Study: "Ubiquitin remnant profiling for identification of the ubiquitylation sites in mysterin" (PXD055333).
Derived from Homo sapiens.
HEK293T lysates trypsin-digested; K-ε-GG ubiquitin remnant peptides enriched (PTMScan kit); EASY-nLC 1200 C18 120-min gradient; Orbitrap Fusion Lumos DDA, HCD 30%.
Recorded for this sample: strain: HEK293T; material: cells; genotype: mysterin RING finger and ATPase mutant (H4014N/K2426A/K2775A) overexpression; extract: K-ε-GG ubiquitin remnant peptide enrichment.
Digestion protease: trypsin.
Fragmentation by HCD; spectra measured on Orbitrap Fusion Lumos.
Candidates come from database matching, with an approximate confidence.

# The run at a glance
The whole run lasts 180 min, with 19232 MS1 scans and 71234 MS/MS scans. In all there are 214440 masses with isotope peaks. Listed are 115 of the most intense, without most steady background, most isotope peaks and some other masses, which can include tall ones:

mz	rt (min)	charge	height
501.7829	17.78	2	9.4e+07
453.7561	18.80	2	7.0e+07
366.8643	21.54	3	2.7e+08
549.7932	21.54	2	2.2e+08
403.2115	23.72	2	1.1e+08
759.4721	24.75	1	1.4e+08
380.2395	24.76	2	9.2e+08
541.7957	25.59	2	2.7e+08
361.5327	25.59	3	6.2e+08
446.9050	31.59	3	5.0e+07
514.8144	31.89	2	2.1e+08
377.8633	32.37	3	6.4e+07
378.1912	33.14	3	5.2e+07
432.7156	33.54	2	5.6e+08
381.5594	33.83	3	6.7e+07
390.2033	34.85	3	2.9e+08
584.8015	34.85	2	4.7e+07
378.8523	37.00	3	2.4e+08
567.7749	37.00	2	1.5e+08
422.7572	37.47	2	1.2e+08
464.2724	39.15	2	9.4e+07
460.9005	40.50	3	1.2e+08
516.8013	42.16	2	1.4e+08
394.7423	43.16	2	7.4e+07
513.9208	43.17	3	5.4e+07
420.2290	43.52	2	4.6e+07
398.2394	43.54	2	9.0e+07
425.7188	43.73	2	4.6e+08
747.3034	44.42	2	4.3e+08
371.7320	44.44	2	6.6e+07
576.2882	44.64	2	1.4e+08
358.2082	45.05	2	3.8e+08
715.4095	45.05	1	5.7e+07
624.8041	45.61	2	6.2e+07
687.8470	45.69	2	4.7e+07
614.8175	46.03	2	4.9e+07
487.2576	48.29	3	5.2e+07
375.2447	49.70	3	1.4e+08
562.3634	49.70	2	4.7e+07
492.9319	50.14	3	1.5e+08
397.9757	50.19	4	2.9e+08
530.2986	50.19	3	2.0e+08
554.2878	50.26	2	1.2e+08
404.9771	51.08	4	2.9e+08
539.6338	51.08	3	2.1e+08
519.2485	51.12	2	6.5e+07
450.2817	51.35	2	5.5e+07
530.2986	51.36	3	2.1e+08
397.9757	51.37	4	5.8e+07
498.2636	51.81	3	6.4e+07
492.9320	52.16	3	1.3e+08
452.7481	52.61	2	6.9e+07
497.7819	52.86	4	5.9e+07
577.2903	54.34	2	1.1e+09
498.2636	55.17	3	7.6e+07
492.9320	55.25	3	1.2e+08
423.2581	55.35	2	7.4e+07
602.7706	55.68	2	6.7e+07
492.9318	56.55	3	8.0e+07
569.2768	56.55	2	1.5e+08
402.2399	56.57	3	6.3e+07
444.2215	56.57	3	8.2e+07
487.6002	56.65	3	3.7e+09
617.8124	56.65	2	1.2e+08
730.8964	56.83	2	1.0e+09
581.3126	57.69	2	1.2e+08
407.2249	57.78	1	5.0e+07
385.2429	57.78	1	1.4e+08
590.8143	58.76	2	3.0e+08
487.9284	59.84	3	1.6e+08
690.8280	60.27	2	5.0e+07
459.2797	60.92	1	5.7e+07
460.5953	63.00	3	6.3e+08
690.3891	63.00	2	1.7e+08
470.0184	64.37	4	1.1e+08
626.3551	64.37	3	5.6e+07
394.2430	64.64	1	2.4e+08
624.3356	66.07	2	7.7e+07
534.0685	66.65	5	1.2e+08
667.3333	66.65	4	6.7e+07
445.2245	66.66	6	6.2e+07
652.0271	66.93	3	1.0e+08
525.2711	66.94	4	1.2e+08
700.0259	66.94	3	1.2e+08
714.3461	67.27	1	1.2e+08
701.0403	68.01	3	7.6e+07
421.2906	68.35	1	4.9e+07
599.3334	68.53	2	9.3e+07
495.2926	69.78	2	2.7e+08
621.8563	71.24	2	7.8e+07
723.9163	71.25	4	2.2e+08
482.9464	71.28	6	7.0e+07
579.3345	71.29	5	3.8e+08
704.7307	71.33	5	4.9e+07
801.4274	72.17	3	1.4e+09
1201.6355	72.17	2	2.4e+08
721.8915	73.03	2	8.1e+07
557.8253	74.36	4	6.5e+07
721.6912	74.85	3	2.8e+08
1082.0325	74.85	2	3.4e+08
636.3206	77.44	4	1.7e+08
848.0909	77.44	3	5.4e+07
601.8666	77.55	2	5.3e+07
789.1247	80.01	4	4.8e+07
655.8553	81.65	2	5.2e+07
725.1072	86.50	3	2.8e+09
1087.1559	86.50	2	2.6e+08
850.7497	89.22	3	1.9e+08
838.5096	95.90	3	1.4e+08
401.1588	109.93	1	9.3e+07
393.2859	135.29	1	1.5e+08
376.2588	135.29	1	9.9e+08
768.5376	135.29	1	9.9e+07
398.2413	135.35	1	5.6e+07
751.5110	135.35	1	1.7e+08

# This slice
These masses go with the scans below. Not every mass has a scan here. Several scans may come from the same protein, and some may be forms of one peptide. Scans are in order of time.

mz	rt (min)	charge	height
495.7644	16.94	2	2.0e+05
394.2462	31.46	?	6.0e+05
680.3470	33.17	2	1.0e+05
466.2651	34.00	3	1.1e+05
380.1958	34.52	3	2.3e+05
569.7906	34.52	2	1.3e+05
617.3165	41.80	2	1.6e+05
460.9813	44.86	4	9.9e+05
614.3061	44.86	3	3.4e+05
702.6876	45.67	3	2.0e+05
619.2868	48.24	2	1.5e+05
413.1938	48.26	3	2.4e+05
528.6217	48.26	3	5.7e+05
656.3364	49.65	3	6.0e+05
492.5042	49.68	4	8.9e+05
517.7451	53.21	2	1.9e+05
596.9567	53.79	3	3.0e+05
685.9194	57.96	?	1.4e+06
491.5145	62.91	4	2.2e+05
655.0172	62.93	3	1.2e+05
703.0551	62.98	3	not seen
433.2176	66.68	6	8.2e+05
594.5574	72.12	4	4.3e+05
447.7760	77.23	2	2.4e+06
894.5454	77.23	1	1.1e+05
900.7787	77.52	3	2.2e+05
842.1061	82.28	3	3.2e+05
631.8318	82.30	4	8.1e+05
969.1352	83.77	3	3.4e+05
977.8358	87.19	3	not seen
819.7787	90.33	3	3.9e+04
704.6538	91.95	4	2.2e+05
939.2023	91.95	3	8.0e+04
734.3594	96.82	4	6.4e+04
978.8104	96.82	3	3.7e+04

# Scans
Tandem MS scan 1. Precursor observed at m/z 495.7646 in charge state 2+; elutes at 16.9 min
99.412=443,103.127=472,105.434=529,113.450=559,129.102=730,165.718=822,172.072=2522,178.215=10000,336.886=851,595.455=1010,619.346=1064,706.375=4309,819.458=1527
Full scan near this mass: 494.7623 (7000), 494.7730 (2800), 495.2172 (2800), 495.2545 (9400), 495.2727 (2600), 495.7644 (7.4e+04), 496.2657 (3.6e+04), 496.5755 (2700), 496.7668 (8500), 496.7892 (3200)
Possible sequences: {"GNLSK[GG]ETK": "highly likely"}
Peak annotations:
99.412=443 (unknown),103.127=472 (unknown),105.434=529 (unknown),113.450=559 (unknown),129.102=730 (y1-H2O),165.718=822 (unknown),172.072=2522 (b2),178.215=10000 (unknown),336.886=851 (unknown),595.455=1010 (unknown),619.346=1064 (y4),706.375=4309 (y5),819.458=1527 (y6)

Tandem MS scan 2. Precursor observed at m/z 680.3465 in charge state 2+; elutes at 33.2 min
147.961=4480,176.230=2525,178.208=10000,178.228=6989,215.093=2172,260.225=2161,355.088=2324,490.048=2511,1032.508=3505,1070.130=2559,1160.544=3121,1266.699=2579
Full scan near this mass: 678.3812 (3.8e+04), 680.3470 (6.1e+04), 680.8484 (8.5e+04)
Possible sequences: {"KAQQELEEQTR": "about even"}
Peak annotations:
147.961=4480 (unknown),176.230=2525 (unknown),178.208=10000 (unknown),178.228=6989 (unknown),215.093=2172 (unknown),260.225=2161 (unknown),355.088=2324 (unknown),490.048=2511 (unknown),1032.508=3505 (y8),1070.130=2559 (unknown),1160.544=3121 (y9),1266.699=2579 (unknown)

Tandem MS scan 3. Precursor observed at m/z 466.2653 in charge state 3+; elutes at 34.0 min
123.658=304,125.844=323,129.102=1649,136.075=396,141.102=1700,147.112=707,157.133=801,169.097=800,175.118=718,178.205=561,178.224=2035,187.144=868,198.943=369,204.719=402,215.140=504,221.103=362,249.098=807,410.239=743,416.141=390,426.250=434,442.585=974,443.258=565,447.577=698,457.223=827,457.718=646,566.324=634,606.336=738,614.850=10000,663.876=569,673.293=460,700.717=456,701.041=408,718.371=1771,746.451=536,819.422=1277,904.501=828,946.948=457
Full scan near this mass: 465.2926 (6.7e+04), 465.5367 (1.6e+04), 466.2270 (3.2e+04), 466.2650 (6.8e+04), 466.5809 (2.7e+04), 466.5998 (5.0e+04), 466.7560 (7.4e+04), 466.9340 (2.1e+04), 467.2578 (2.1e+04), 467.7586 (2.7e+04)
Possible sequences: {"APPARPVK[GG]GAYR": "highly likely"}
Peak annotations:
123.658=304 (unknown),125.844=323 (unknown),129.102=1649 (unknown),136.075=396 (immonium Y),141.102=1700 (a2),147.112=707 (unknown),157.133=801 (unknown),169.097=800 (b2),175.118=718 (y1),178.205=561 (unknown),178.224=2035 (unknown),187.144=868 (unknown),198.943=369 (unknown),204.719=402 (unknown),215.140=504 (unknown),221.103=362 (unknown),249.098=807 (unknown),410.239=743 (y10^3),416.141=390 (unknown),426.250=434 (unknown),442.585=974 (y11^3),443.258=565 (unknown),447.577=698 (unknown),457.223=827 (unknown),457.718=646 (unknown),566.324=634 (y9^2),606.336=738 (y10-NH3^2),614.850=10000 (y10^2),663.876=569 (unknown),673.293=460 (unknown),700.717=456 (unknown),701.041=408 (unknown),718.371=1771 (unknown),746.451=536 (unknown),819.422=1277 (unknown),904.501=828 (y7),946.948=457 (unknown)

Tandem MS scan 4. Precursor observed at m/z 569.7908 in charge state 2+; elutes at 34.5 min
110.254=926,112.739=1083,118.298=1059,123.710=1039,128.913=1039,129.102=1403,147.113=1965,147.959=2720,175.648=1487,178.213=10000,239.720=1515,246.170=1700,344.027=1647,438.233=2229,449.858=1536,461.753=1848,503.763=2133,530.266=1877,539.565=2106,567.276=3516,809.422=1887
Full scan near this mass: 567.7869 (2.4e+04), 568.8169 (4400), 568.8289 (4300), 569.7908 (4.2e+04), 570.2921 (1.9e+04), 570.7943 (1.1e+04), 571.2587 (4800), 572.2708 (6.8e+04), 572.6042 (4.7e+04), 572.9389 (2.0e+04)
Possible sequences: {"ESLK[GG]EYQK": "almost certain"}
Peak annotations:
110.254=926 (unknown),112.739=1083 (unknown),118.298=1059 (unknown),123.710=1039 (unknown),128.913=1039 (unknown),129.102=1403 (y1-H2O),147.113=1965 (y1),147.959=2720 (unknown),175.648=1487 (unknown),178.213=10000 (unknown),239.720=1515 (unknown),246.170=1700 (unknown),344.027=1647 (unknown),438.233=2229 (y3),449.858=1536 (unknown),461.753=1848 (y6^2),503.763=2133 (unknown),530.266=1877 (unknown),539.565=2106 (unknown),567.276=3516 (y4),809.422=1887 (y5)

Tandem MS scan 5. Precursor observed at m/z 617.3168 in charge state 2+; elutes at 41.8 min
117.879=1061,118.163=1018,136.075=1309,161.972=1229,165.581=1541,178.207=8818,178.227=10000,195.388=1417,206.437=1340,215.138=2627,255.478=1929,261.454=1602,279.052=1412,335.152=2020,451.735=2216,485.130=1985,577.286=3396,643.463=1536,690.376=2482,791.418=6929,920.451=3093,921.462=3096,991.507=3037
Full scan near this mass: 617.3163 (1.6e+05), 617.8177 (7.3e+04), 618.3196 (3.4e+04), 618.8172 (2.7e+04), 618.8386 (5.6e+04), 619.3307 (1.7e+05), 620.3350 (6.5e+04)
Possible sequences: {"ELAETIK[GG]C[Carbamidomethyl]R": "almost certain"}
Peak annotations:
117.879=1061 (unknown),118.163=1018 (unknown),136.075=1309 (unknown),161.972=1229 (unknown),165.581=1541 (unknown),178.207=8818 (unknown),178.227=10000 (unknown),195.388=1417 (unknown),206.437=1340 (unknown),215.138=2627 (a2),255.478=1929 (unknown),261.454=1602 (unknown),279.052=1412 (unknown),335.152=2020 (y2),451.735=2216 (y6-H2O^2),485.130=1985 (unknown),577.286=3396 (y3),643.463=1536 (unknown),690.376=2482 (y4),791.418=6929 (y5),920.451=3093 (y6),921.462=3096 (y6+i),991.507=3037 (y7)

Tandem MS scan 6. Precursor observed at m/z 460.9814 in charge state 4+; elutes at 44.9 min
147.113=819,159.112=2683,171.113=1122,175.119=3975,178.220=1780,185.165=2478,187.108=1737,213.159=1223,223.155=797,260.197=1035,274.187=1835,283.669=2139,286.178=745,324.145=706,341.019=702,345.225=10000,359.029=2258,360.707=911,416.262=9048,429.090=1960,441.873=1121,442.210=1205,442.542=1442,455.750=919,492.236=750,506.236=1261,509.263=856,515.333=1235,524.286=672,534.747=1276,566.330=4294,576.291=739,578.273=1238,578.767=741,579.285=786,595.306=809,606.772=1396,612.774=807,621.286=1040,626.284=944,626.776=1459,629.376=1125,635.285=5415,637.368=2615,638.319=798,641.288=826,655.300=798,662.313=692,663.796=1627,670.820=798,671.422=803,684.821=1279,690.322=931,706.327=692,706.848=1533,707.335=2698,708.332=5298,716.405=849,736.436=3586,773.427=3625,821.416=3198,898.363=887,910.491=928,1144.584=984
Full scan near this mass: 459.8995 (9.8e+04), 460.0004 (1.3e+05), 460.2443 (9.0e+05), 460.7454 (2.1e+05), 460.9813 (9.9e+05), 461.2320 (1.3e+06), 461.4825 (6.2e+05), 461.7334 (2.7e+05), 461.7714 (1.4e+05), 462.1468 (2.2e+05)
Possible sequences: {"K[GG]WHMAYHGSNVAAVR": "almost certain"}
Peak annotations:
147.113=819 (unknown),159.112=2683 (unknown),171.113=1122 (unknown),175.119=3975 (y1),178.220=1780 (unknown),185.165=2478 (unknown),187.108=1737 (unknown),213.159=1223 (unknown),223.155=797 (unknown),260.197=1035 (unknown),274.187=1835 (y2),283.669=2139 (unknown),286.178=745 (unknown),324.145=706 (unknown),341.019=702 (unknown),345.225=10000 (y3),359.029=2258 (unknown),360.707=911 (unknown),416.262=9048 (y4),429.090=1960 (unknown),441.873=1121 (unknown),442.210=1205 (unknown),442.542=1442 (unknown),455.750=919 (y9^2),492.236=750 (unknown),506.236=1261 (unknown),509.263=856 (unknown),515.333=1235 (y5),524.286=672 (unknown),534.747=1276 (b7^2),566.330=4294 (unknown),576.291=739 (unknown),578.273=1238 (unknown),578.767=741 (unknown),579.285=786 (unknown),595.306=809 (unknown),606.772=1396 (b9^2),612.774=807 (unknown),621.286=1040 (unknown),626.284=944 (unknown),626.776=1459 (unknown),629.376=1125 (y6),635.285=5415 (unknown),637.368=2615 (unknown),638.319=798 (y12^2),641.288=826 (unknown),655.300=798 (unknown),662.313=692 (unknown),663.796=1627 (b10^2),670.820=798 (unknown),671.422=803 (unknown),684.821=1279 (unknown),690.322=931 (unknown),706.327=692 (unknown),706.848=1533 (y13^2),707.335=2698 (unknown),708.332=5298 (unknown),716.405=849 (y7),736.436=3586 (unknown),773.427=3625 (y8),821.416=3198 (unknown),898.363=887 (unknown),910.491=928 (y9),1144.584=984 (y11)

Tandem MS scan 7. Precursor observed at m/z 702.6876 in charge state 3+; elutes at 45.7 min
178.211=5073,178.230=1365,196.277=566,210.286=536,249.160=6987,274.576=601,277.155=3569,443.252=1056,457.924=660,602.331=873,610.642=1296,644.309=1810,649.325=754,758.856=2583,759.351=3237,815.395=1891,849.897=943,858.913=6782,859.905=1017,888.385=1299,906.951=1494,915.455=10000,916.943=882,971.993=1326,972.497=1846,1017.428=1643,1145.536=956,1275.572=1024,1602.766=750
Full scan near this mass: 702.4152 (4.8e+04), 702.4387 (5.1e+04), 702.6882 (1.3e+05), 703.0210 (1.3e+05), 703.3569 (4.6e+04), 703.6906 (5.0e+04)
Possible sequences: {"YLLSLK[GG]EKEEDSSGHTR": "more likely than not", "YLLSLKEK[GG]EEDSSGHTR": "less likely"}
The fragments leave the site open.
Peak annotations, taking the likeliest candidate:
178.211=5073 (unknown),178.230=1365 (unknown),196.277=566 (unknown),210.286=536 (unknown),249.160=6987 (a2),274.576=601 (unknown),277.155=3569 (b2),443.252=1056 (unknown),457.924=660 (unknown),602.331=873 (unknown),610.642=1296 (y15^3),644.309=1810 (y6),649.325=754 (unknown),758.856=2583 (y12^2),759.351=3237 (y7),815.395=1891 (y13^2),849.897=943 (y14-H2O^2),858.913=6782 (y14^2),859.905=1017 (unknown),888.385=1299 (y8),906.951=1494 (b15-H2O^2),915.455=10000 (y15^2),916.943=882 (unknown),971.993=1326 (y16^2),972.497=1846 (y16^2+i),1017.428=1643 (y9),1145.536=956 (y10),1275.572=1024 (unknown),1602.766=750 (unknown)

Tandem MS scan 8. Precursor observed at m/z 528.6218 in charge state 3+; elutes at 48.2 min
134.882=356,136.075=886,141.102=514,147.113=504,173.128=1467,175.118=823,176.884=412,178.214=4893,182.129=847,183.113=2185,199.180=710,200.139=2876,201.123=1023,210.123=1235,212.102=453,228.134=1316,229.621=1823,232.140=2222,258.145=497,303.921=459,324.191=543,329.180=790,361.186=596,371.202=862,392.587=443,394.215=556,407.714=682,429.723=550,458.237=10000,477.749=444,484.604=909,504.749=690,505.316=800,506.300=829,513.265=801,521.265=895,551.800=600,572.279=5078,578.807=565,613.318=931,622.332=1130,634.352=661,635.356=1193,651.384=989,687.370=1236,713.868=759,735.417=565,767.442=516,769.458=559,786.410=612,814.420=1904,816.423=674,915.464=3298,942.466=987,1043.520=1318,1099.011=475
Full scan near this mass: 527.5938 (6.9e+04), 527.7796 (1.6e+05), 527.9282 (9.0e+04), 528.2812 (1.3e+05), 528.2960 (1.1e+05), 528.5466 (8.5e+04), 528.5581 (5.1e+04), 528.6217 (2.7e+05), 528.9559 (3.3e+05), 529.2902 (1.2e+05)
Possible sequences: {"QVISLQTK[GG]NPEGR": "almost certain"}
Peak annotations:
134.882=356 (unknown),136.075=886 (unknown),141.102=514 (unknown),147.113=504 (unknown),173.128=1467 (int(IS-CO)),175.118=823 (y1),176.884=412 (unknown),178.214=4893 (unknown),182.129=847 (unknown),183.113=2185 (int(IS-H2O)),199.180=710 (unknown),200.139=2876 (a2),201.123=1023 (int(IS)),210.123=1235 (b2-H2O),212.102=453 (int(NP)),228.134=1316 (b2),229.621=1823 (y4^2),232.140=2222 (y2),258.145=497 (unknown),303.921=459 (unknown),324.191=543 (b3-NH3),329.180=790 (int(SLQ)),361.186=596 (y3),371.202=862 (unknown),392.587=443 (unknown),394.215=556 (unknown),407.714=682 (y6^2),429.723=550 (unknown),458.237=10000 (y4),477.749=444 (unknown),484.604=909 (unknown),504.749=690 (unknown),505.316=800 (unknown),506.300=829 (unknown),513.265=801 (y8-H2O^2),521.265=895 (unknown),551.800=600 (unknown),572.279=5078 (y5),578.807=565 (y9^2),613.318=931 (y10-H2O^2),622.332=1130 (y10^2),634.352=661 (unknown),635.356=1193 (unknown),651.384=989 (b6-H2O),687.370=1236 (unknown),713.868=759 (unknown),735.417=565 (unknown),767.442=516 (unknown),769.458=559 (unknown),786.410=612 (unknown),814.420=1904 (y6),816.423=674 (unknown),915.464=3298 (y7),942.466=987 (unknown),1043.520=1318 (y8),1099.011=475 (unknown)

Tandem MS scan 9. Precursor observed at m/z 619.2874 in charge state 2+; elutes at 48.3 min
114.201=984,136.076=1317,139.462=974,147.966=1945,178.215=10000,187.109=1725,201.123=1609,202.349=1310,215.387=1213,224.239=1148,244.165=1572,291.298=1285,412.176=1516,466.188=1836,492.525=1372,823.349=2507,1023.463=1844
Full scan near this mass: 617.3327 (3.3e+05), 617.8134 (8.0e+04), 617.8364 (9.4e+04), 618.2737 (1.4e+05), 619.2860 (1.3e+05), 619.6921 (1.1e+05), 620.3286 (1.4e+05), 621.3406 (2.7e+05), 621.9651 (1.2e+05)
Possible sequences: {"DVSLK[GG]DC[Carbamidomethyl]MR": "highly likely"}
Peak annotations:
114.201=984 (unknown),136.076=1317 (unknown),139.462=974 (unknown),147.966=1945 (unknown),178.215=10000 (unknown),187.109=1725 (a2),201.123=1609 (unknown),202.349=1310 (unknown),215.387=1213 (unknown),224.239=1148 (unknown),244.165=1572 (unknown),291.298=1285 (unknown),412.176=1516 (y5^2),466.188=1836 (y3),492.525=1372 (unknown),823.349=2507 (y5),1023.463=1844 (y7)

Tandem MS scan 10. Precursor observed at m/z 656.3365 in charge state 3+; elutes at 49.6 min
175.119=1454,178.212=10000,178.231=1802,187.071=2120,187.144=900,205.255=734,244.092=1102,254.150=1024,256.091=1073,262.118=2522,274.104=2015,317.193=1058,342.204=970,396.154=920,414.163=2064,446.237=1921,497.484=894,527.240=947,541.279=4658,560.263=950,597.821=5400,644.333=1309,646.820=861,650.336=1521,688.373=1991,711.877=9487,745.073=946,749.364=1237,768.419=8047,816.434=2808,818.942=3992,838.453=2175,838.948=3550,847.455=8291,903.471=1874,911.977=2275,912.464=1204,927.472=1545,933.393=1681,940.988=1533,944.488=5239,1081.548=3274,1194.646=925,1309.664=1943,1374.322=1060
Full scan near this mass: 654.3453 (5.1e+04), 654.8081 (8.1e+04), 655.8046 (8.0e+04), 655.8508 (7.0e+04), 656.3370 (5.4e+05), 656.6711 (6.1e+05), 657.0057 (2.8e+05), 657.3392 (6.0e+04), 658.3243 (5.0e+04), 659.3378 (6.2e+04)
Possible sequences: {"SGEGTLLDLHQQK[GG]EAAR": "almost certain"}
Peak annotations:
175.119=1454 (y1),178.212=10000 (unknown),178.231=1802 (unknown),187.071=2120 (int(GE)),187.144=900 (unknown),205.255=734 (unknown),244.092=1102 (int(GEG)),254.150=1024 (unknown),256.091=1073 (b3-H2O),262.118=2522 (unknown),274.104=2015 (b3),317.193=1058 (y3),342.204=970 (int(LLD)),396.154=920 (unknown),414.163=2064 (b5-H2O),446.237=1921 (y4),497.484=894 (unknown),527.240=947 (unknown),541.279=4658 (y8^2),560.263=950 (unknown),597.821=5400 (y9^2),644.333=1309 (unknown),646.820=861 (y10-NH3^2),650.336=1521 (precursor-H2O^3),688.373=1991 (y5),711.877=9487 (y11^2),745.073=946 (unknown),749.364=1237 (unknown),768.419=8047 (y12^2),816.434=2808 (y6),818.942=3992 (y13^2),838.453=2175 (y14-H2O^2),838.948=3550 (y14-NH3^2),847.455=8291 (y14^2),903.471=1874 (y15-NH3^2),911.977=2275 (y15^2),912.464=1204 (unknown),927.472=1545 (y7-NH3),933.393=1681 (unknown),940.988=1533 (unknown),944.488=5239 (y7),1081.548=3274 (y8),1194.646=925 (y9),1309.664=1943 (y10),1374.322=1060 (unknown)

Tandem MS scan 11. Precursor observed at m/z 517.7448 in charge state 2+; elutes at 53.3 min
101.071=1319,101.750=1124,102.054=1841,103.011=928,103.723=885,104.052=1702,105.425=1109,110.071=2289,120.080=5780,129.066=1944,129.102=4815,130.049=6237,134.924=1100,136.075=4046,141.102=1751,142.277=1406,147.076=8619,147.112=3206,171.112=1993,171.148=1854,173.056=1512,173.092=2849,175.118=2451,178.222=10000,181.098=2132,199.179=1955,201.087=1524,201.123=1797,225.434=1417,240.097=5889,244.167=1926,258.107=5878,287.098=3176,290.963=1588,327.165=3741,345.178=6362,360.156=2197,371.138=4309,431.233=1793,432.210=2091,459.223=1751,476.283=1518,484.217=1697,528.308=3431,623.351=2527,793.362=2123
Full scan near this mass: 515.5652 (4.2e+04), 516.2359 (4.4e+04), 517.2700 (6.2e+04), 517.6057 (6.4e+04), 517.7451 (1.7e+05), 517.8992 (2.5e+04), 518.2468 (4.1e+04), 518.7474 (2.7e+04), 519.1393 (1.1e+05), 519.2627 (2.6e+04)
Possible sequences: {"EQMLTSPTQ": "more likely than not"}
Peak annotations:
101.071=1319 (immonium Q),101.750=1124 (unknown),102.054=1841 (a1),103.011=928 (unknown),103.723=885 (unknown),104.052=1702 (immonium M),105.425=1109 (unknown),110.071=2289 (unknown),120.080=5780 (unknown),129.066=1944 (y1-H2O),129.102=4815 (unknown),130.049=6237 (y1-NH3),134.924=1100 (unknown),136.075=4046 (unknown),141.102=1751 (unknown),142.277=1406 (unknown),147.076=8619 (y1),147.112=3206 (unknown),171.112=1993 (unknown),171.148=1854 (unknown),173.056=1512 (unknown),173.092=2849 (unknown),175.118=2451 (unknown),178.222=10000 (unknown),181.098=2132 (unknown),199.179=1955 (unknown),201.087=1524 (unknown),201.123=1797 (unknown),225.434=1417 (unknown),240.097=5889 (b2-H2O),244.167=1926 (unknown),258.107=5878 (b2),287.098=3176 (unknown),290.963=1588 (unknown),327.165=3741 (y3-H2O),345.178=6362 (y3),360.156=2197 (unknown),371.138=4309 (b3-H2O),431.233=1793 (unknown),432.210=2091 (y4),459.223=1751 (unknown),476.283=1518 (unknown),484.217=1697 (b4-H2O),528.308=3431 (unknown),623.351=2527 (unknown),793.362=2123 (unknown)

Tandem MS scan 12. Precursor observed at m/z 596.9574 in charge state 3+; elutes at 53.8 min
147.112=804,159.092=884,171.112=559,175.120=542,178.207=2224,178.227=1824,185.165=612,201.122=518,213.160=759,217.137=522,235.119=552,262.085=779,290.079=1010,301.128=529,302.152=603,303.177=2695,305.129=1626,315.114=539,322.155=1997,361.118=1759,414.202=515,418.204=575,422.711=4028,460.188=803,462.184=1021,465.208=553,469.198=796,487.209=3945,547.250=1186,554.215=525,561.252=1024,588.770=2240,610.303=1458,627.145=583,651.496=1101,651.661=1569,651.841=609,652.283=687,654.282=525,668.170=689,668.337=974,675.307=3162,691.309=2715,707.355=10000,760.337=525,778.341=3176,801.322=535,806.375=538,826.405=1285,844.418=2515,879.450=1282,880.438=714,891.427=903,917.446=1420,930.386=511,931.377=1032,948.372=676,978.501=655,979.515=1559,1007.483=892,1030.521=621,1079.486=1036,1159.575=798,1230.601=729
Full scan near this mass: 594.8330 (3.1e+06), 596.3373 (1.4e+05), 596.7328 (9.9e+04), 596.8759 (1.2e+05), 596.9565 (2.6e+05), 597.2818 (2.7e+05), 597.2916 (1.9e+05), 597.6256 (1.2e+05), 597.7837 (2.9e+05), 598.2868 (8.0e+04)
Possible sequences: {"C[Carbamidomethyl]EAVVAELK[GG]QEDQR": "almost certain"}
Peak annotations:
147.112=804 (unknown),159.092=884 (unknown),171.112=559 (unknown),175.120=542 (y1),178.207=2224 (unknown),178.227=1824 (unknown),185.165=612 (unknown),201.122=518 (unknown),213.160=759 (unknown),217.137=522 (unknown),235.119=552 (unknown),262.085=779 (a2),290.079=1010 (b2),301.128=529 (unknown),302.152=603 (unknown),303.177=2695 (y2),305.129=1626 (unknown),315.114=539 (unknown),322.155=1997 (unknown),361.118=1759 (b3),414.202=515 (unknown),418.204=575 (y3),422.711=4028 (unknown),460.188=803 (b4),462.184=1021 (unknown),465.208=553 (unknown),469.198=796 (unknown),487.209=3945 (unknown),547.250=1186 (y4),554.215=525 (unknown),561.252=1024 (unknown),588.770=2240 (unknown),610.303=1458 (unknown),627.145=583 (unknown),651.496=1101 (unknown),651.661=1569 (unknown),651.841=609 (unknown),652.283=687 (unknown),654.282=525 (unknown),668.170=689 (unknown),668.337=974 (unknown),675.307=3162 (y5),691.309=2715 (unknown),707.355=10000 (unknown),760.337=525 (unknown),778.341=3176 (unknown),801.322=535 (unknown),806.375=538 (unknown),826.405=1285 (unknown),844.418=2515 (unknown),879.450=1282 (unknown),880.438=714 (unknown),891.427=903 (unknown),917.446=1420 (y6),930.386=511 (unknown),931.377=1032 (unknown),948.372=676 (unknown),978.501=655 (unknown),979.515=1559 (unknown),1007.483=892 (unknown),1030.521=621 (y7),1079.486=1036 (unknown),1159.575=798 (y8),1230.601=729 (y9)
Likely interfering peptide: WYHPGC[Carbamidomethyl]FVK, charge 2, m/z 597.28; its peaks: 147.112 y1 | 487.209 b3 | 610.303 y5 | 707.355 y6 | 844.418 y7 | 1007.483 y8

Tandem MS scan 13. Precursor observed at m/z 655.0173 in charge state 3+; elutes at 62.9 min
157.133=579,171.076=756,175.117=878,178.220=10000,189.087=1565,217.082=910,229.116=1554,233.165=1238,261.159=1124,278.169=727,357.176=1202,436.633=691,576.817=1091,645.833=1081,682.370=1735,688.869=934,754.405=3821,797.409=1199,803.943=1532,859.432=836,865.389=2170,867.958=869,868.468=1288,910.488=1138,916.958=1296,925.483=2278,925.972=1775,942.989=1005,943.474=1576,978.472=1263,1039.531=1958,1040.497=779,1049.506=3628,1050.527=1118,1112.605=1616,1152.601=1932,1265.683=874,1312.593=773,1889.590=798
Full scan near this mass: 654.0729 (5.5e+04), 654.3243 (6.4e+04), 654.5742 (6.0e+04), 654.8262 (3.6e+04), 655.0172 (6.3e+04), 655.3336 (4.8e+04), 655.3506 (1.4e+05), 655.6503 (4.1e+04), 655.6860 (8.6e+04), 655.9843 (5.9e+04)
Possible sequences: {"IDQVNQLLELDHQK[GG]R": "almost certain"}
Peak annotations:
157.133=579 (unknown),171.076=756 (unknown),175.117=878 (y1),178.220=10000 (unknown),189.087=1565 (unknown),217.082=910 (unknown),229.116=1554 (b2),233.165=1238 (unknown),261.159=1124 (unknown),278.169=727 (unknown),357.176=1202 (b3),436.633=691 (unknown),576.817=1091 (y8^2),645.833=1081 (unknown),682.370=1735 (y4),688.869=934 (y10-NH3^2),754.405=3821 (y11^2),797.409=1199 (y5),803.943=1532 (y12^2),859.432=836 (unknown),865.389=2170 (unknown),867.958=869 (y13^2),868.468=1288 (unknown),910.488=1138 (y6),916.958=1296 (y14-NH3^2),925.483=2278 (y14^2),925.972=1775 (unknown),942.989=1005 (unknown),943.474=1576 (unknown),978.472=1263 (unknown),1039.531=1958 (y7),1040.497=779 (unknown),1049.506=3628 (unknown),1050.527=1118 (unknown),1112.605=1616 (unknown),1152.601=1932 (y8),1265.683=874 (y9),1312.593=773 (unknown),1889.590=798 (unknown)

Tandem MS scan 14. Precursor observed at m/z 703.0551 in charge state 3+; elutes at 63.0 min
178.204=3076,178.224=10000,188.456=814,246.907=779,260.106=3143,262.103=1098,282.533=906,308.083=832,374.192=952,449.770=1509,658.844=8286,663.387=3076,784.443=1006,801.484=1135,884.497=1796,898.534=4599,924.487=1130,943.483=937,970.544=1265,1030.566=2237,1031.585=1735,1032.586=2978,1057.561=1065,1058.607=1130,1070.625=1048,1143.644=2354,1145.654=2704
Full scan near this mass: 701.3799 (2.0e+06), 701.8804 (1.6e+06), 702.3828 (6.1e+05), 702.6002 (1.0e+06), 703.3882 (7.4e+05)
Possible sequences: {"APPLK[GG]SSNQTAPSLNNIIK": "about even"}
Peak annotations:
178.204=3076 (unknown),178.224=10000 (unknown),188.456=814 (unknown),246.907=779 (unknown),260.106=3143 (unknown),262.103=1098 (unknown),282.533=906 (unknown),308.083=832 (unknown),374.192=952 (unknown),449.770=1509 (y8^2),658.844=8286 (unknown),663.387=3076 (unknown),784.443=1006 (unknown),801.484=1135 (y7),884.497=1796 (unknown),898.534=4599 (y8),924.487=1130 (b17^2),943.483=937 (unknown),970.544=1265 (unknown),1030.566=2237 (unknown),1031.585=1735 (unknown),1032.586=2978 (unknown),1057.561=1065 (unknown),1058.607=1130 (unknown),1070.625=1048 (y10),1143.644=2354 (unknown),1145.654=2704 (unknown)

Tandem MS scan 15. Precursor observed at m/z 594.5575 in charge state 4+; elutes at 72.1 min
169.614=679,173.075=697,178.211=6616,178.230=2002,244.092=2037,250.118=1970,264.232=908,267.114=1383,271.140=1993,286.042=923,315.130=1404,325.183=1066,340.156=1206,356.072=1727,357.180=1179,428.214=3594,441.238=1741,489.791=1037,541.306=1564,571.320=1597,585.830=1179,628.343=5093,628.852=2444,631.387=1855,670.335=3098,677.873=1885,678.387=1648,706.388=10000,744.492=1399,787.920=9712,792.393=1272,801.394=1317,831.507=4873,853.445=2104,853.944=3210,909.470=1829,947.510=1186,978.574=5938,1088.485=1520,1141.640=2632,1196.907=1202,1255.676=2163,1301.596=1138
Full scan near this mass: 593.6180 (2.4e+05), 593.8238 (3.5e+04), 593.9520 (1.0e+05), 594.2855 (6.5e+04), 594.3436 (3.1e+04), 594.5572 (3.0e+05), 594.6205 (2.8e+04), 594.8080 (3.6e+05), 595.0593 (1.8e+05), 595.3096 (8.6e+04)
Possible sequences: {"IAQDLEMYGVNYFSIKNK[GG]K": "about even", "IAQDLEMYGVNYFSIK[GG]NKK": "about even"}
The fragments leave the site open.
Peak annotations, taking the likeliest candidate:
169.614=679 (unknown),173.075=697 (unknown),178.211=6616 (unknown),178.230=2002 (unknown),244.092=2037 (int(QD)),250.118=1970 (unknown),264.232=908 (unknown),267.114=1383 (unknown),271.140=1993 (int(GVN)),286.042=923 (unknown),315.130=1404 (int(AQD)),325.183=1066 (unknown),340.156=1206 (unknown),356.072=1727 (unknown),357.180=1179 (int(QDL)),428.214=3594 (b4),441.238=1741 (unknown),489.791=1037 (y7^2),541.306=1564 (b5),571.320=1597 (y8^2),585.830=1179 (unknown),628.343=5093 (y9^2),628.852=2444 (unknown),631.387=1855 (y4),670.335=3098 (b6),677.873=1885 (y10^2),678.387=1648 (unknown),706.388=10000 (y11^2),744.492=1399 (unknown),787.920=9712 (y12^2),792.393=1272 (unknown),801.394=1317 (b7),831.507=4873 (y6),853.445=2104 (y13^2),853.944=3210 (y13^2+i),909.470=1829 (unknown),947.510=1186 (unknown),978.574=5938 (y7),1088.485=1520 (unknown),1141.640=2632 (y8),1196.907=1202 (unknown),1255.676=2163 (y9),1301.596=1138 (unknown)

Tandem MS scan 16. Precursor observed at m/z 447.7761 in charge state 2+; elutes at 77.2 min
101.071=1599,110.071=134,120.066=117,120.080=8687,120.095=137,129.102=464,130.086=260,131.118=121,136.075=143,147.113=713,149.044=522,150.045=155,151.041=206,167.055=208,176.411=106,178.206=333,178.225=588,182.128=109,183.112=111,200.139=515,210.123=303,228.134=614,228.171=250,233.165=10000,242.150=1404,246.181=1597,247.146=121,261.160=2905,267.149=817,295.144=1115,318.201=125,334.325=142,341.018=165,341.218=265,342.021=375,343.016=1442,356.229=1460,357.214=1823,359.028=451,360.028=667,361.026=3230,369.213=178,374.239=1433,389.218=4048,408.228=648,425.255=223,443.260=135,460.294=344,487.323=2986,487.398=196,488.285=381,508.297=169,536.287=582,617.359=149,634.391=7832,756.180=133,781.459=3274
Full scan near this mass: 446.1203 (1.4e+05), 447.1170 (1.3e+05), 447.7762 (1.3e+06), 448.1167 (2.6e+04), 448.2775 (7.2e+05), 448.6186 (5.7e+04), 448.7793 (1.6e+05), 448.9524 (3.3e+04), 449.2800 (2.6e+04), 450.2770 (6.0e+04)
Possible sequences: {"LFFLQVK": "highly likely"}
Peak annotations:
101.071=1599 (immonium Q),110.071=134 (unknown),120.066=117 (unknown),120.080=8687 (immonium F),120.095=137 (unknown),129.102=464 (y1-H2O),130.086=260 (y1-NH3),131.118=121 (unknown),136.075=143 (unknown),147.113=713 (y1),149.044=522 (unknown),150.045=155 (unknown),151.041=206 (unknown),167.055=208 (unknown),176.411=106 (unknown),178.206=333 (unknown),178.225=588 (unknown),182.128=109 (unknown),183.112=111 (unknown),200.139=515 (int(QV-CO)),210.123=303 (unknown),228.134=614 (int(QV)),228.171=250 (y2-H2O),233.165=10000 (a2),242.150=1404 (int(LQ)),246.181=1597 (y2),247.146=121 (unknown),261.160=2905 (b2),267.149=817 (int(FF-CO)),295.144=1115 (int(FF)),318.201=125 (unknown),334.325=142 (unknown),341.018=165 (unknown),341.218=265 (int(LQV)),342.021=375 (unknown),343.016=1442 (unknown),356.229=1460 (y3-H2O),357.214=1823 (y3-NH3),359.028=451 (unknown),360.028=667 (unknown),361.026=3230 (unknown),369.213=178 (unknown),374.239=1433 (y3),389.218=4048 (int(FLQ)),408.228=648 (b3),425.255=223 (unknown),443.260=135 (unknown),460.294=344 (unknown),487.323=2986 (y4),487.398=196 (unknown),488.285=381 (int(FLQV)),508.297=169 (unknown),536.287=582 (int(FFLQ)),617.359=149 (y5-NH3),634.391=7832 (y5),756.180=133 (unknown),781.459=3274 (y6)

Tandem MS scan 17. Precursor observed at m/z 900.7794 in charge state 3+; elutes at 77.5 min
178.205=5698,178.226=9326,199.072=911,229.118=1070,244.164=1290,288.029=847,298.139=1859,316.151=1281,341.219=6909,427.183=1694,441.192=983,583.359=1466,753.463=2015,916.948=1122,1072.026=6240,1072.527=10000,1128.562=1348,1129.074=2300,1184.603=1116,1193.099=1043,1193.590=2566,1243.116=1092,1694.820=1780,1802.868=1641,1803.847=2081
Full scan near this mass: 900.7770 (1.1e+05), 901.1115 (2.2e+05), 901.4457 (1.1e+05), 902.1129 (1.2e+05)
Possible sequences: {"ESVELPLTHPEYYEEMGIK[GG]PPK": "highly likely"}
Peak annotations:
178.205=5698 (unknown),178.226=9326 (unknown),199.072=911 (b2-H2O),229.118=1070 (int(VE)),244.164=1290 (y2),288.029=847 (unknown),298.139=1859 (b3-H2O),316.151=1281 (b3),341.219=6909 (y3),427.183=1694 (b4-H2O),441.192=983 (unknown),583.359=1466 (y4),753.463=2015 (y6),916.948=1122 (unknown),1072.026=6240 (y17^2),1072.527=10000 (y17^2+i),1128.562=1348 (y18^2),1129.074=2300 (y18^2+i),1184.603=1116 (unknown),1193.099=1043 (y19^2),1193.590=2566 (y19^2+i),1243.116=1092 (unknown),1694.820=1780 (y13),1802.868=1641 (unknown),1803.847=2081 (unknown)

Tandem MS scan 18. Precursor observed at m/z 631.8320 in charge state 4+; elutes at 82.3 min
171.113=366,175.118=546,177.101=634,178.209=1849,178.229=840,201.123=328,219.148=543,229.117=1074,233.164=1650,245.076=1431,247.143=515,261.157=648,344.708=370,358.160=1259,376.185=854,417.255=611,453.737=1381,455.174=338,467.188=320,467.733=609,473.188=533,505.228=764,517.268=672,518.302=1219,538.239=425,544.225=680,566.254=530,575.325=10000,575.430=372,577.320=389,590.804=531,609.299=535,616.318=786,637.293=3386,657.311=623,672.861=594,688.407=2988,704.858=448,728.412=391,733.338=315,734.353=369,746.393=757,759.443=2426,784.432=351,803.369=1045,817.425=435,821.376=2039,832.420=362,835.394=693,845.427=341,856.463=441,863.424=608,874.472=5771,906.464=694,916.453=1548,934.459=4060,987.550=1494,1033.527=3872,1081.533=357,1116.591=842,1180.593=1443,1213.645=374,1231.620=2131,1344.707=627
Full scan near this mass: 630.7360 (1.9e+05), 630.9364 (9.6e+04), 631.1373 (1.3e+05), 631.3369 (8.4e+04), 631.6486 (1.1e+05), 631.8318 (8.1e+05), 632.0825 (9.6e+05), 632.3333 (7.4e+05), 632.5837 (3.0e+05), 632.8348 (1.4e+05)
Possible sequences: {"VAEEHAPSIVFIDEIDAIGTK[GG]R": "almost certain"}
Peak annotations:
171.113=366 (b2),175.118=546 (y1),177.101=634 (unknown),178.209=1849 (unknown),178.229=840 (unknown),201.123=328 (int(SI)),219.148=543 (int(VF-CO)),229.117=1074 (int(ID)),233.164=1650 (int(FI-CO)),245.076=1431 (int(DE)),247.143=515 (int(VF)),261.157=648 (int(FI)),344.708=370 (y5^2),358.160=1259 (int(IDE)),376.185=854 (int(FID)),417.255=611 (y2),453.737=1381 (unknown),455.174=338 (unknown),467.188=320 (int(AEEH)),467.733=609 (b9^2),473.188=533 (int(DEID)),505.228=764 (int(FIDE)),517.268=672 (b10^2),518.302=1219 (y3),538.239=425 (unknown),544.225=680 (unknown),566.254=530 (b5),575.325=10000 (y4),575.430=372 (unknown),577.320=389 (unknown),590.804=531 (b11^2),609.299=535 (a6),616.318=786 (y10^2),637.293=3386 (b6),657.311=623 (unknown),672.861=594 (y11^2),688.407=2988 (y5),704.858=448 (b13^2),728.412=391 (unknown),733.338=315 (unknown),734.353=369 (b7),746.393=757 (y12^2),759.443=2426 (y6),784.432=351 (unknown),803.369=1045 (b8-H2O),817.425=435 (unknown),821.376=2039 (b8),832.420=362 (unknown),835.394=693 (unknown),845.427=341 (unknown),856.463=441 (y7-H2O),863.424=608 (unknown),874.472=5771 (y7),906.464=694 (a9),916.453=1548 (b9-H2O),934.459=4060 (b9),987.550=1494 (y8),1033.527=3872 (b10),1081.533=357 (unknown),1116.591=842 (y9),1180.593=1443 (b11),1213.645=374 (unknown),1231.620=2131 (y10),1344.707=627 (y11)

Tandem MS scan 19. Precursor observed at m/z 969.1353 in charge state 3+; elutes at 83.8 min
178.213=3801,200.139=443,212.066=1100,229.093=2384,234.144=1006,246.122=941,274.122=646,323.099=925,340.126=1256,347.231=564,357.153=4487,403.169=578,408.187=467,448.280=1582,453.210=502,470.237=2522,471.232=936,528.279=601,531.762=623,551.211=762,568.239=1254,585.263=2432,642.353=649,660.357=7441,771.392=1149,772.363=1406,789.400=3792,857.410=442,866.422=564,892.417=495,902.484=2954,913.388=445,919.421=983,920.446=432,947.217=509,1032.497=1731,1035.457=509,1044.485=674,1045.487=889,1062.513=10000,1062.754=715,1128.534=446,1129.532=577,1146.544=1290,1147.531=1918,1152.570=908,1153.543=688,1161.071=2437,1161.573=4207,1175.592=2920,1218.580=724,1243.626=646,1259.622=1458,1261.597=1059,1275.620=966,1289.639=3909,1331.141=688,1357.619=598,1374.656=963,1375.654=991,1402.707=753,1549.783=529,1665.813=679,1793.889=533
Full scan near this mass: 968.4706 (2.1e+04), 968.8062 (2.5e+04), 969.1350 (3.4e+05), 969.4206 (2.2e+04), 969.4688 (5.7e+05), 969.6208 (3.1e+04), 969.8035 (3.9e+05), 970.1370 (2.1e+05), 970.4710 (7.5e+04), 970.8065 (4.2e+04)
Possible sequences: {"NNQLDPTSK[GG]EDFLNIC[Carbamidomethyl]IEPDTISK": "almost certain"}
Peak annotations:
178.213=3801 (unknown),200.139=443 (unknown),212.066=1100 (b2-NH3),229.093=2384 (b2),234.144=1006 (y2),246.122=941 (unknown),274.122=646 (int(IC[Carbamidomethyl])),323.099=925 (unknown),340.126=1256 (b3-NH3),347.231=564 (y3),357.153=4487 (b3),403.169=578 (unknown),408.187=467 (unknown),448.280=1582 (y4),453.210=502 (b4-NH3),470.237=2522 (b4),471.232=936 (unknown),528.279=601 (int(PTSK[GG])),531.762=623 (y9^2),551.211=762 (unknown),568.239=1254 (b5-NH3),585.263=2432 (b5),642.353=649 (y6-H2O),660.357=7441 (y6),771.392=1149 (y7-H2O),772.363=1406 (y7-NH3),789.400=3792 (y7),857.410=442 (unknown),866.422=564 (unknown),892.417=495 (unknown),902.484=2954 (y8),913.388=445 (unknown),919.421=983 (unknown),920.446=432 (unknown),947.217=509 (unknown),1032.497=1731 (unknown),1035.457=509 (unknown),1044.485=674 (unknown),1045.487=889 (y9-NH3),1062.513=10000 (y9),1062.754=715 (unknown),1128.534=446 (unknown),1129.532=577 (unknown),1146.544=1290 (unknown),1147.531=1918 (unknown),1152.570=908 (y19-NH3^2),1153.543=688 (unknown),1161.071=2437 (y19^2),1161.573=4207 (y19^2+i),1175.592=2920 (y10),1218.580=724 (y20^2),1243.626=646 (unknown),1259.622=1458 (unknown),1261.597=1059 (unknown),1275.620=966 (unknown),1289.639=3909 (y11),1331.141=688 (unknown),1357.619=598 (unknown),1374.656=963 (unknown),1375.654=991 (unknown),1402.707=753 (y12),1549.783=529 (y13),1665.813=679 (unknown),1793.889=533 (y15)

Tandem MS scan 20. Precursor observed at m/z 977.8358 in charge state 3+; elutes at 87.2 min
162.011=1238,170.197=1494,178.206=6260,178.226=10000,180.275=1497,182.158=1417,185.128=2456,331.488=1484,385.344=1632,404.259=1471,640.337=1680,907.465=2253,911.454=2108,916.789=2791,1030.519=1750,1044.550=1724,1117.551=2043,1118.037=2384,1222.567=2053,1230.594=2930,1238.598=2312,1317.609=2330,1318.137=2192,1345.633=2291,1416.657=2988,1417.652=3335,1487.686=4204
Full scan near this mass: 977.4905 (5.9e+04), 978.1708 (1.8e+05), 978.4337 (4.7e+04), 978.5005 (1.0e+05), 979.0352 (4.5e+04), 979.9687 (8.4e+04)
Possible sequences: {"AILSAK[GG]SSTAISSIAADGEFLHELEEK": "highly likely"}
Peak annotations:
162.011=1238 (unknown),170.197=1494 (unknown),178.206=6260 (unknown),178.226=10000 (unknown),180.275=1497 (unknown),182.158=1417 (unknown),185.128=2456 (b2),331.488=1484 (unknown),385.344=1632 (unknown),404.259=1471 (unknown),640.337=1680 (unknown),907.465=2253 (unknown),911.454=2108 (unknown),916.789=2791 (unknown),1030.519=1750 (y19^2),1044.550=1724 (b10),1117.551=2043 (y21^2),1118.037=2384 (unknown),1222.567=2053 (unknown),1230.594=2930 (y10),1238.598=2312 (y22^2),1317.609=2330 (unknown),1318.137=2192 (unknown),1345.633=2291 (y11),1416.657=2988 (y12),1417.652=3335 (y12+i),1487.686=4204 (y13)

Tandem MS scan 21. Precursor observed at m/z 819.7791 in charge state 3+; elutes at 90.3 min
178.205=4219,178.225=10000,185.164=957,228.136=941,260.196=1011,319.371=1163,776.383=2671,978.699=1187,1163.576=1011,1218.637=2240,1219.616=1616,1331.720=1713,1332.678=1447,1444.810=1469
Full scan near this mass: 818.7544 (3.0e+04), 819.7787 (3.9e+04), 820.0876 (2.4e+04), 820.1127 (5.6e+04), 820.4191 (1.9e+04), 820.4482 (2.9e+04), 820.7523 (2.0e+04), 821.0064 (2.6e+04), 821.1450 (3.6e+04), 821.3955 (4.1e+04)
Possible sequences: {"LSENAGIQSLLLSK[GG]ISQDADLK": "about even"}
Peak annotations:
178.205=4219 (unknown),178.225=10000 (unknown),185.164=957 (unknown),228.136=941 (unknown),260.196=1011 (y2),319.371=1163 (unknown),776.383=2671 (y7),978.699=1187 (unknown),1163.576=1011 (unknown),1218.637=2240 (y10),1219.616=1616 (unknown),1331.720=1713 (y11),1332.678=1447 (unknown),1444.810=1469 (y12)

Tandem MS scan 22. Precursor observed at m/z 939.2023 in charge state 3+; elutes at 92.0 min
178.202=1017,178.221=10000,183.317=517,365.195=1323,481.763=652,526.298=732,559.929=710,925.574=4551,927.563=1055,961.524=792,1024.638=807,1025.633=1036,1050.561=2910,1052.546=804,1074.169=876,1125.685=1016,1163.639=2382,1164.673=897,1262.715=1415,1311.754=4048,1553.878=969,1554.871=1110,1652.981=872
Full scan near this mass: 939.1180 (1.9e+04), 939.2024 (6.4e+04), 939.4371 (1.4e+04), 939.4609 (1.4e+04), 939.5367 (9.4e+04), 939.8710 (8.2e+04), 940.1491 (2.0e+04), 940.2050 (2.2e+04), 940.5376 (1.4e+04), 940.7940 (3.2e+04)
Possible sequences: {"VQHITDATLAIVK[GG]GETVPLDVLQIK": "highly likely"}
Peak annotations:
178.202=1017 (unknown),178.221=10000 (unknown),183.317=517 (unknown),365.195=1323 (b3),481.763=652 (unknown),526.298=732 (unknown),559.929=710 (unknown),925.574=4551 (y8),927.563=1055 (unknown),961.524=792 (b9-H2O),1024.638=807 (y9),1025.633=1036 (y9+i),1050.561=2910 (b10),1052.546=804 (unknown),1074.169=876 (unknown),1125.685=1016 (y10),1163.639=2382 (b11),1164.673=897 (unknown),1262.715=1415 (b12),1311.754=4048 (y12),1553.878=969 (y13),1554.871=1110 (y13+i),1652.981=872 (y14)

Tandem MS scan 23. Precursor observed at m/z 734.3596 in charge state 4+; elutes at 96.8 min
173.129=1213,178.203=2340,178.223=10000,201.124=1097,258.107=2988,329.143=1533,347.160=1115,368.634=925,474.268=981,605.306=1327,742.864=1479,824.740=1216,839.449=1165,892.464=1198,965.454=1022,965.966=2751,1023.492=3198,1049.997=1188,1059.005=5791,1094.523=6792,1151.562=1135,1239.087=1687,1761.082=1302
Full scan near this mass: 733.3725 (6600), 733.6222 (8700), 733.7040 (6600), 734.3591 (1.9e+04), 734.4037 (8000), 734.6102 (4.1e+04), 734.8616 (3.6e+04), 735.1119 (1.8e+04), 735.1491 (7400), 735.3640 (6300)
Possible sequences: {"SSTAISSIAADGEFLHELEEK[GG]MEVAR": "highly likely"}
Peak annotations:
173.129=1213 (int(IS-CO)),178.203=2340 (unknown),178.223=10000 (unknown),201.124=1097 (int(IS)),258.107=2988 (b3-H2O),329.143=1533 (b4-H2O),347.160=1115 (b4),368.634=925 (unknown),474.268=981 (y4),605.306=1327 (y5),742.864=1479 (y11^2),824.740=1216 (unknown),839.449=1165 (unknown),892.464=1198 (unknown),965.454=1022 (unknown),965.966=2751 (y15^2),1023.492=3198 (y16^2),1049.997=1188 (y17-H2O^2),1059.005=5791 (y17^2),1094.523=6792 (y18^2),1151.562=1135 (unknown),1239.087=1687 (unknown),1761.082=1302 (unknown)

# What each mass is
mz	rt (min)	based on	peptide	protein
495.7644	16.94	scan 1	GNLSK[GG]ETK	MSH6
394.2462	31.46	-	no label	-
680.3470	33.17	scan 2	KAQQELEEQTR (uncertain)	MSN, if the peptide is right
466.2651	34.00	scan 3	APPARPVK[GG]GAYR	KHDRBS1
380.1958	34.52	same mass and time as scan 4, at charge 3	ESLK[GG]EYQK	NUP155
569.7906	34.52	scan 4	ESLK[GG]EYQK	NUP155
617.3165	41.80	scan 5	ELAETIK[GG]C[Carbamidomethyl]R	MSH6
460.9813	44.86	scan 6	K[GG]WHMAYHGSNVAAVR	NEURL4
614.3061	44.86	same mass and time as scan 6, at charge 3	K[GG]WHMAYHGSNVAAVR	NEURL4
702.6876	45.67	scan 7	YLLSLK[GG]EKEEDSSGHTR (site uncertain)	MSH6
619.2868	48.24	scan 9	DVSLK[GG]DC[Carbamidomethyl]MR	MSH6
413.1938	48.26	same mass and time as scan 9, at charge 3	DVSLK[GG]DC[Carbamidomethyl]MR	MSH6
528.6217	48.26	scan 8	QVISLQTK[GG]NPEGR	MSH6
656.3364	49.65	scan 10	SGEGTLLDLHQQK[GG]EAAR	CEP131
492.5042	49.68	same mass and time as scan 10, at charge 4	SGEGTLLDLHQQK[GG]EAAR	CEP131
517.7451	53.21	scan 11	EQMLTSPTQ (uncertain)	AGK, if the peptide is right
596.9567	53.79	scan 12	C[Carbamidomethyl]EAVVAELK[GG]QEDQR	CEP131
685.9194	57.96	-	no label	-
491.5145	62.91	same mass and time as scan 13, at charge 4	IDQVNQLLELDHQK[GG]R	COPS2
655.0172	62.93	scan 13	IDQVNQLLELDHQK[GG]R	COPS2
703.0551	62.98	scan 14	APPLK[GG]SSNQTAPSLNNIIK (uncertain)	CEP131, if the peptide is right
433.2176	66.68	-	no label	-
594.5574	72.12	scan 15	IAQDLEMYGVNYFSIKNK[GG]K (site uncertain)	MSN
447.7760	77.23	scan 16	LFFLQVK	MSN (or a close relative)
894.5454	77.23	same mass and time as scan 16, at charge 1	LFFLQVK	MSN (or a close relative)
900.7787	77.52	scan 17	ESVELPLTHPEYYEEMGIK[GG]PPK	PSMC1
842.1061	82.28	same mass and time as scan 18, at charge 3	VAEEHAPSIVFIDEIDAIGTK[GG]R	PSMC1
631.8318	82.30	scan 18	VAEEHAPSIVFIDEIDAIGTK[GG]R	PSMC1
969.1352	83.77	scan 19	NNQLDPTSK[GG]EDFLNIC[Carbamidomethyl]IEPDTISK	AGK
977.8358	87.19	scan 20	AILSAK[GG]SSTAISSIAADGEFLHELEEK	NUP155
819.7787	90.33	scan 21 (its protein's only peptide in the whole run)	LSENAGIQSLLLSK[GG]ISQDADLK (uncertain)	RAI14, if the peptide is right (rests on one peptide)
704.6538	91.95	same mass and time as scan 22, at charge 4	VQHITDATLAIVK[GG]GETVPLDVLQIK	AGK
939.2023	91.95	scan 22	VQHITDATLAIVK[GG]GETVPLDVLQIK	AGK
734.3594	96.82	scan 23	SSTAISSIAADGEFLHELEEK[GG]MEVAR	NUP155
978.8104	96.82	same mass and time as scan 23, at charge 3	SSTAISSIAADGEFLHELEEK[GG]MEVAR	NUP155

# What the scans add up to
- Scans 1, 5, 7, 8 and 9: 5 peptides of DNA mismatch repair protein Msh6 (MSH6, P52701). These scans cover residues 538-554, 599-606, 889-901, 1026-1034 and 1234-1242 of its 1360 residues.
- Scans 4, 20 and 23: 3 peptides of Nuclear pore complex protein Nup155 (NUP155, O75694). These scans cover residues 899-906 and 1121-1152 of its 1391 residues.
- Scans 10 and 12: 2 peptides of Centrosomal protein of 131 kDa (CEP131, Q9UPN4). These scans cover residues 308-324 and 648-661 of its 1083 residues. Scan 14 may belong here too.
- Scans 15 and 16: 2 peptides of Moesin (MSN, P26038). These scans cover residues 101-107 and 194-212 of its 577 residues. 1 of the peptides could also come from a close relative. Scan 2 may belong here too.
- Scans 17 and 18: 2 peptides of 26S proteasome regulatory subunit 4 (PSMC1, P62191). These scans cover residues 199-220 and 273-294 of its 440 residues.
- Scans 19 and 22: 2 peptides of Acylglycerol kinase, mitochondrial (AGK, Q53H12). These scans cover residues 172-196 and 319-342 of its 422 residues. Scan 11 may belong here too.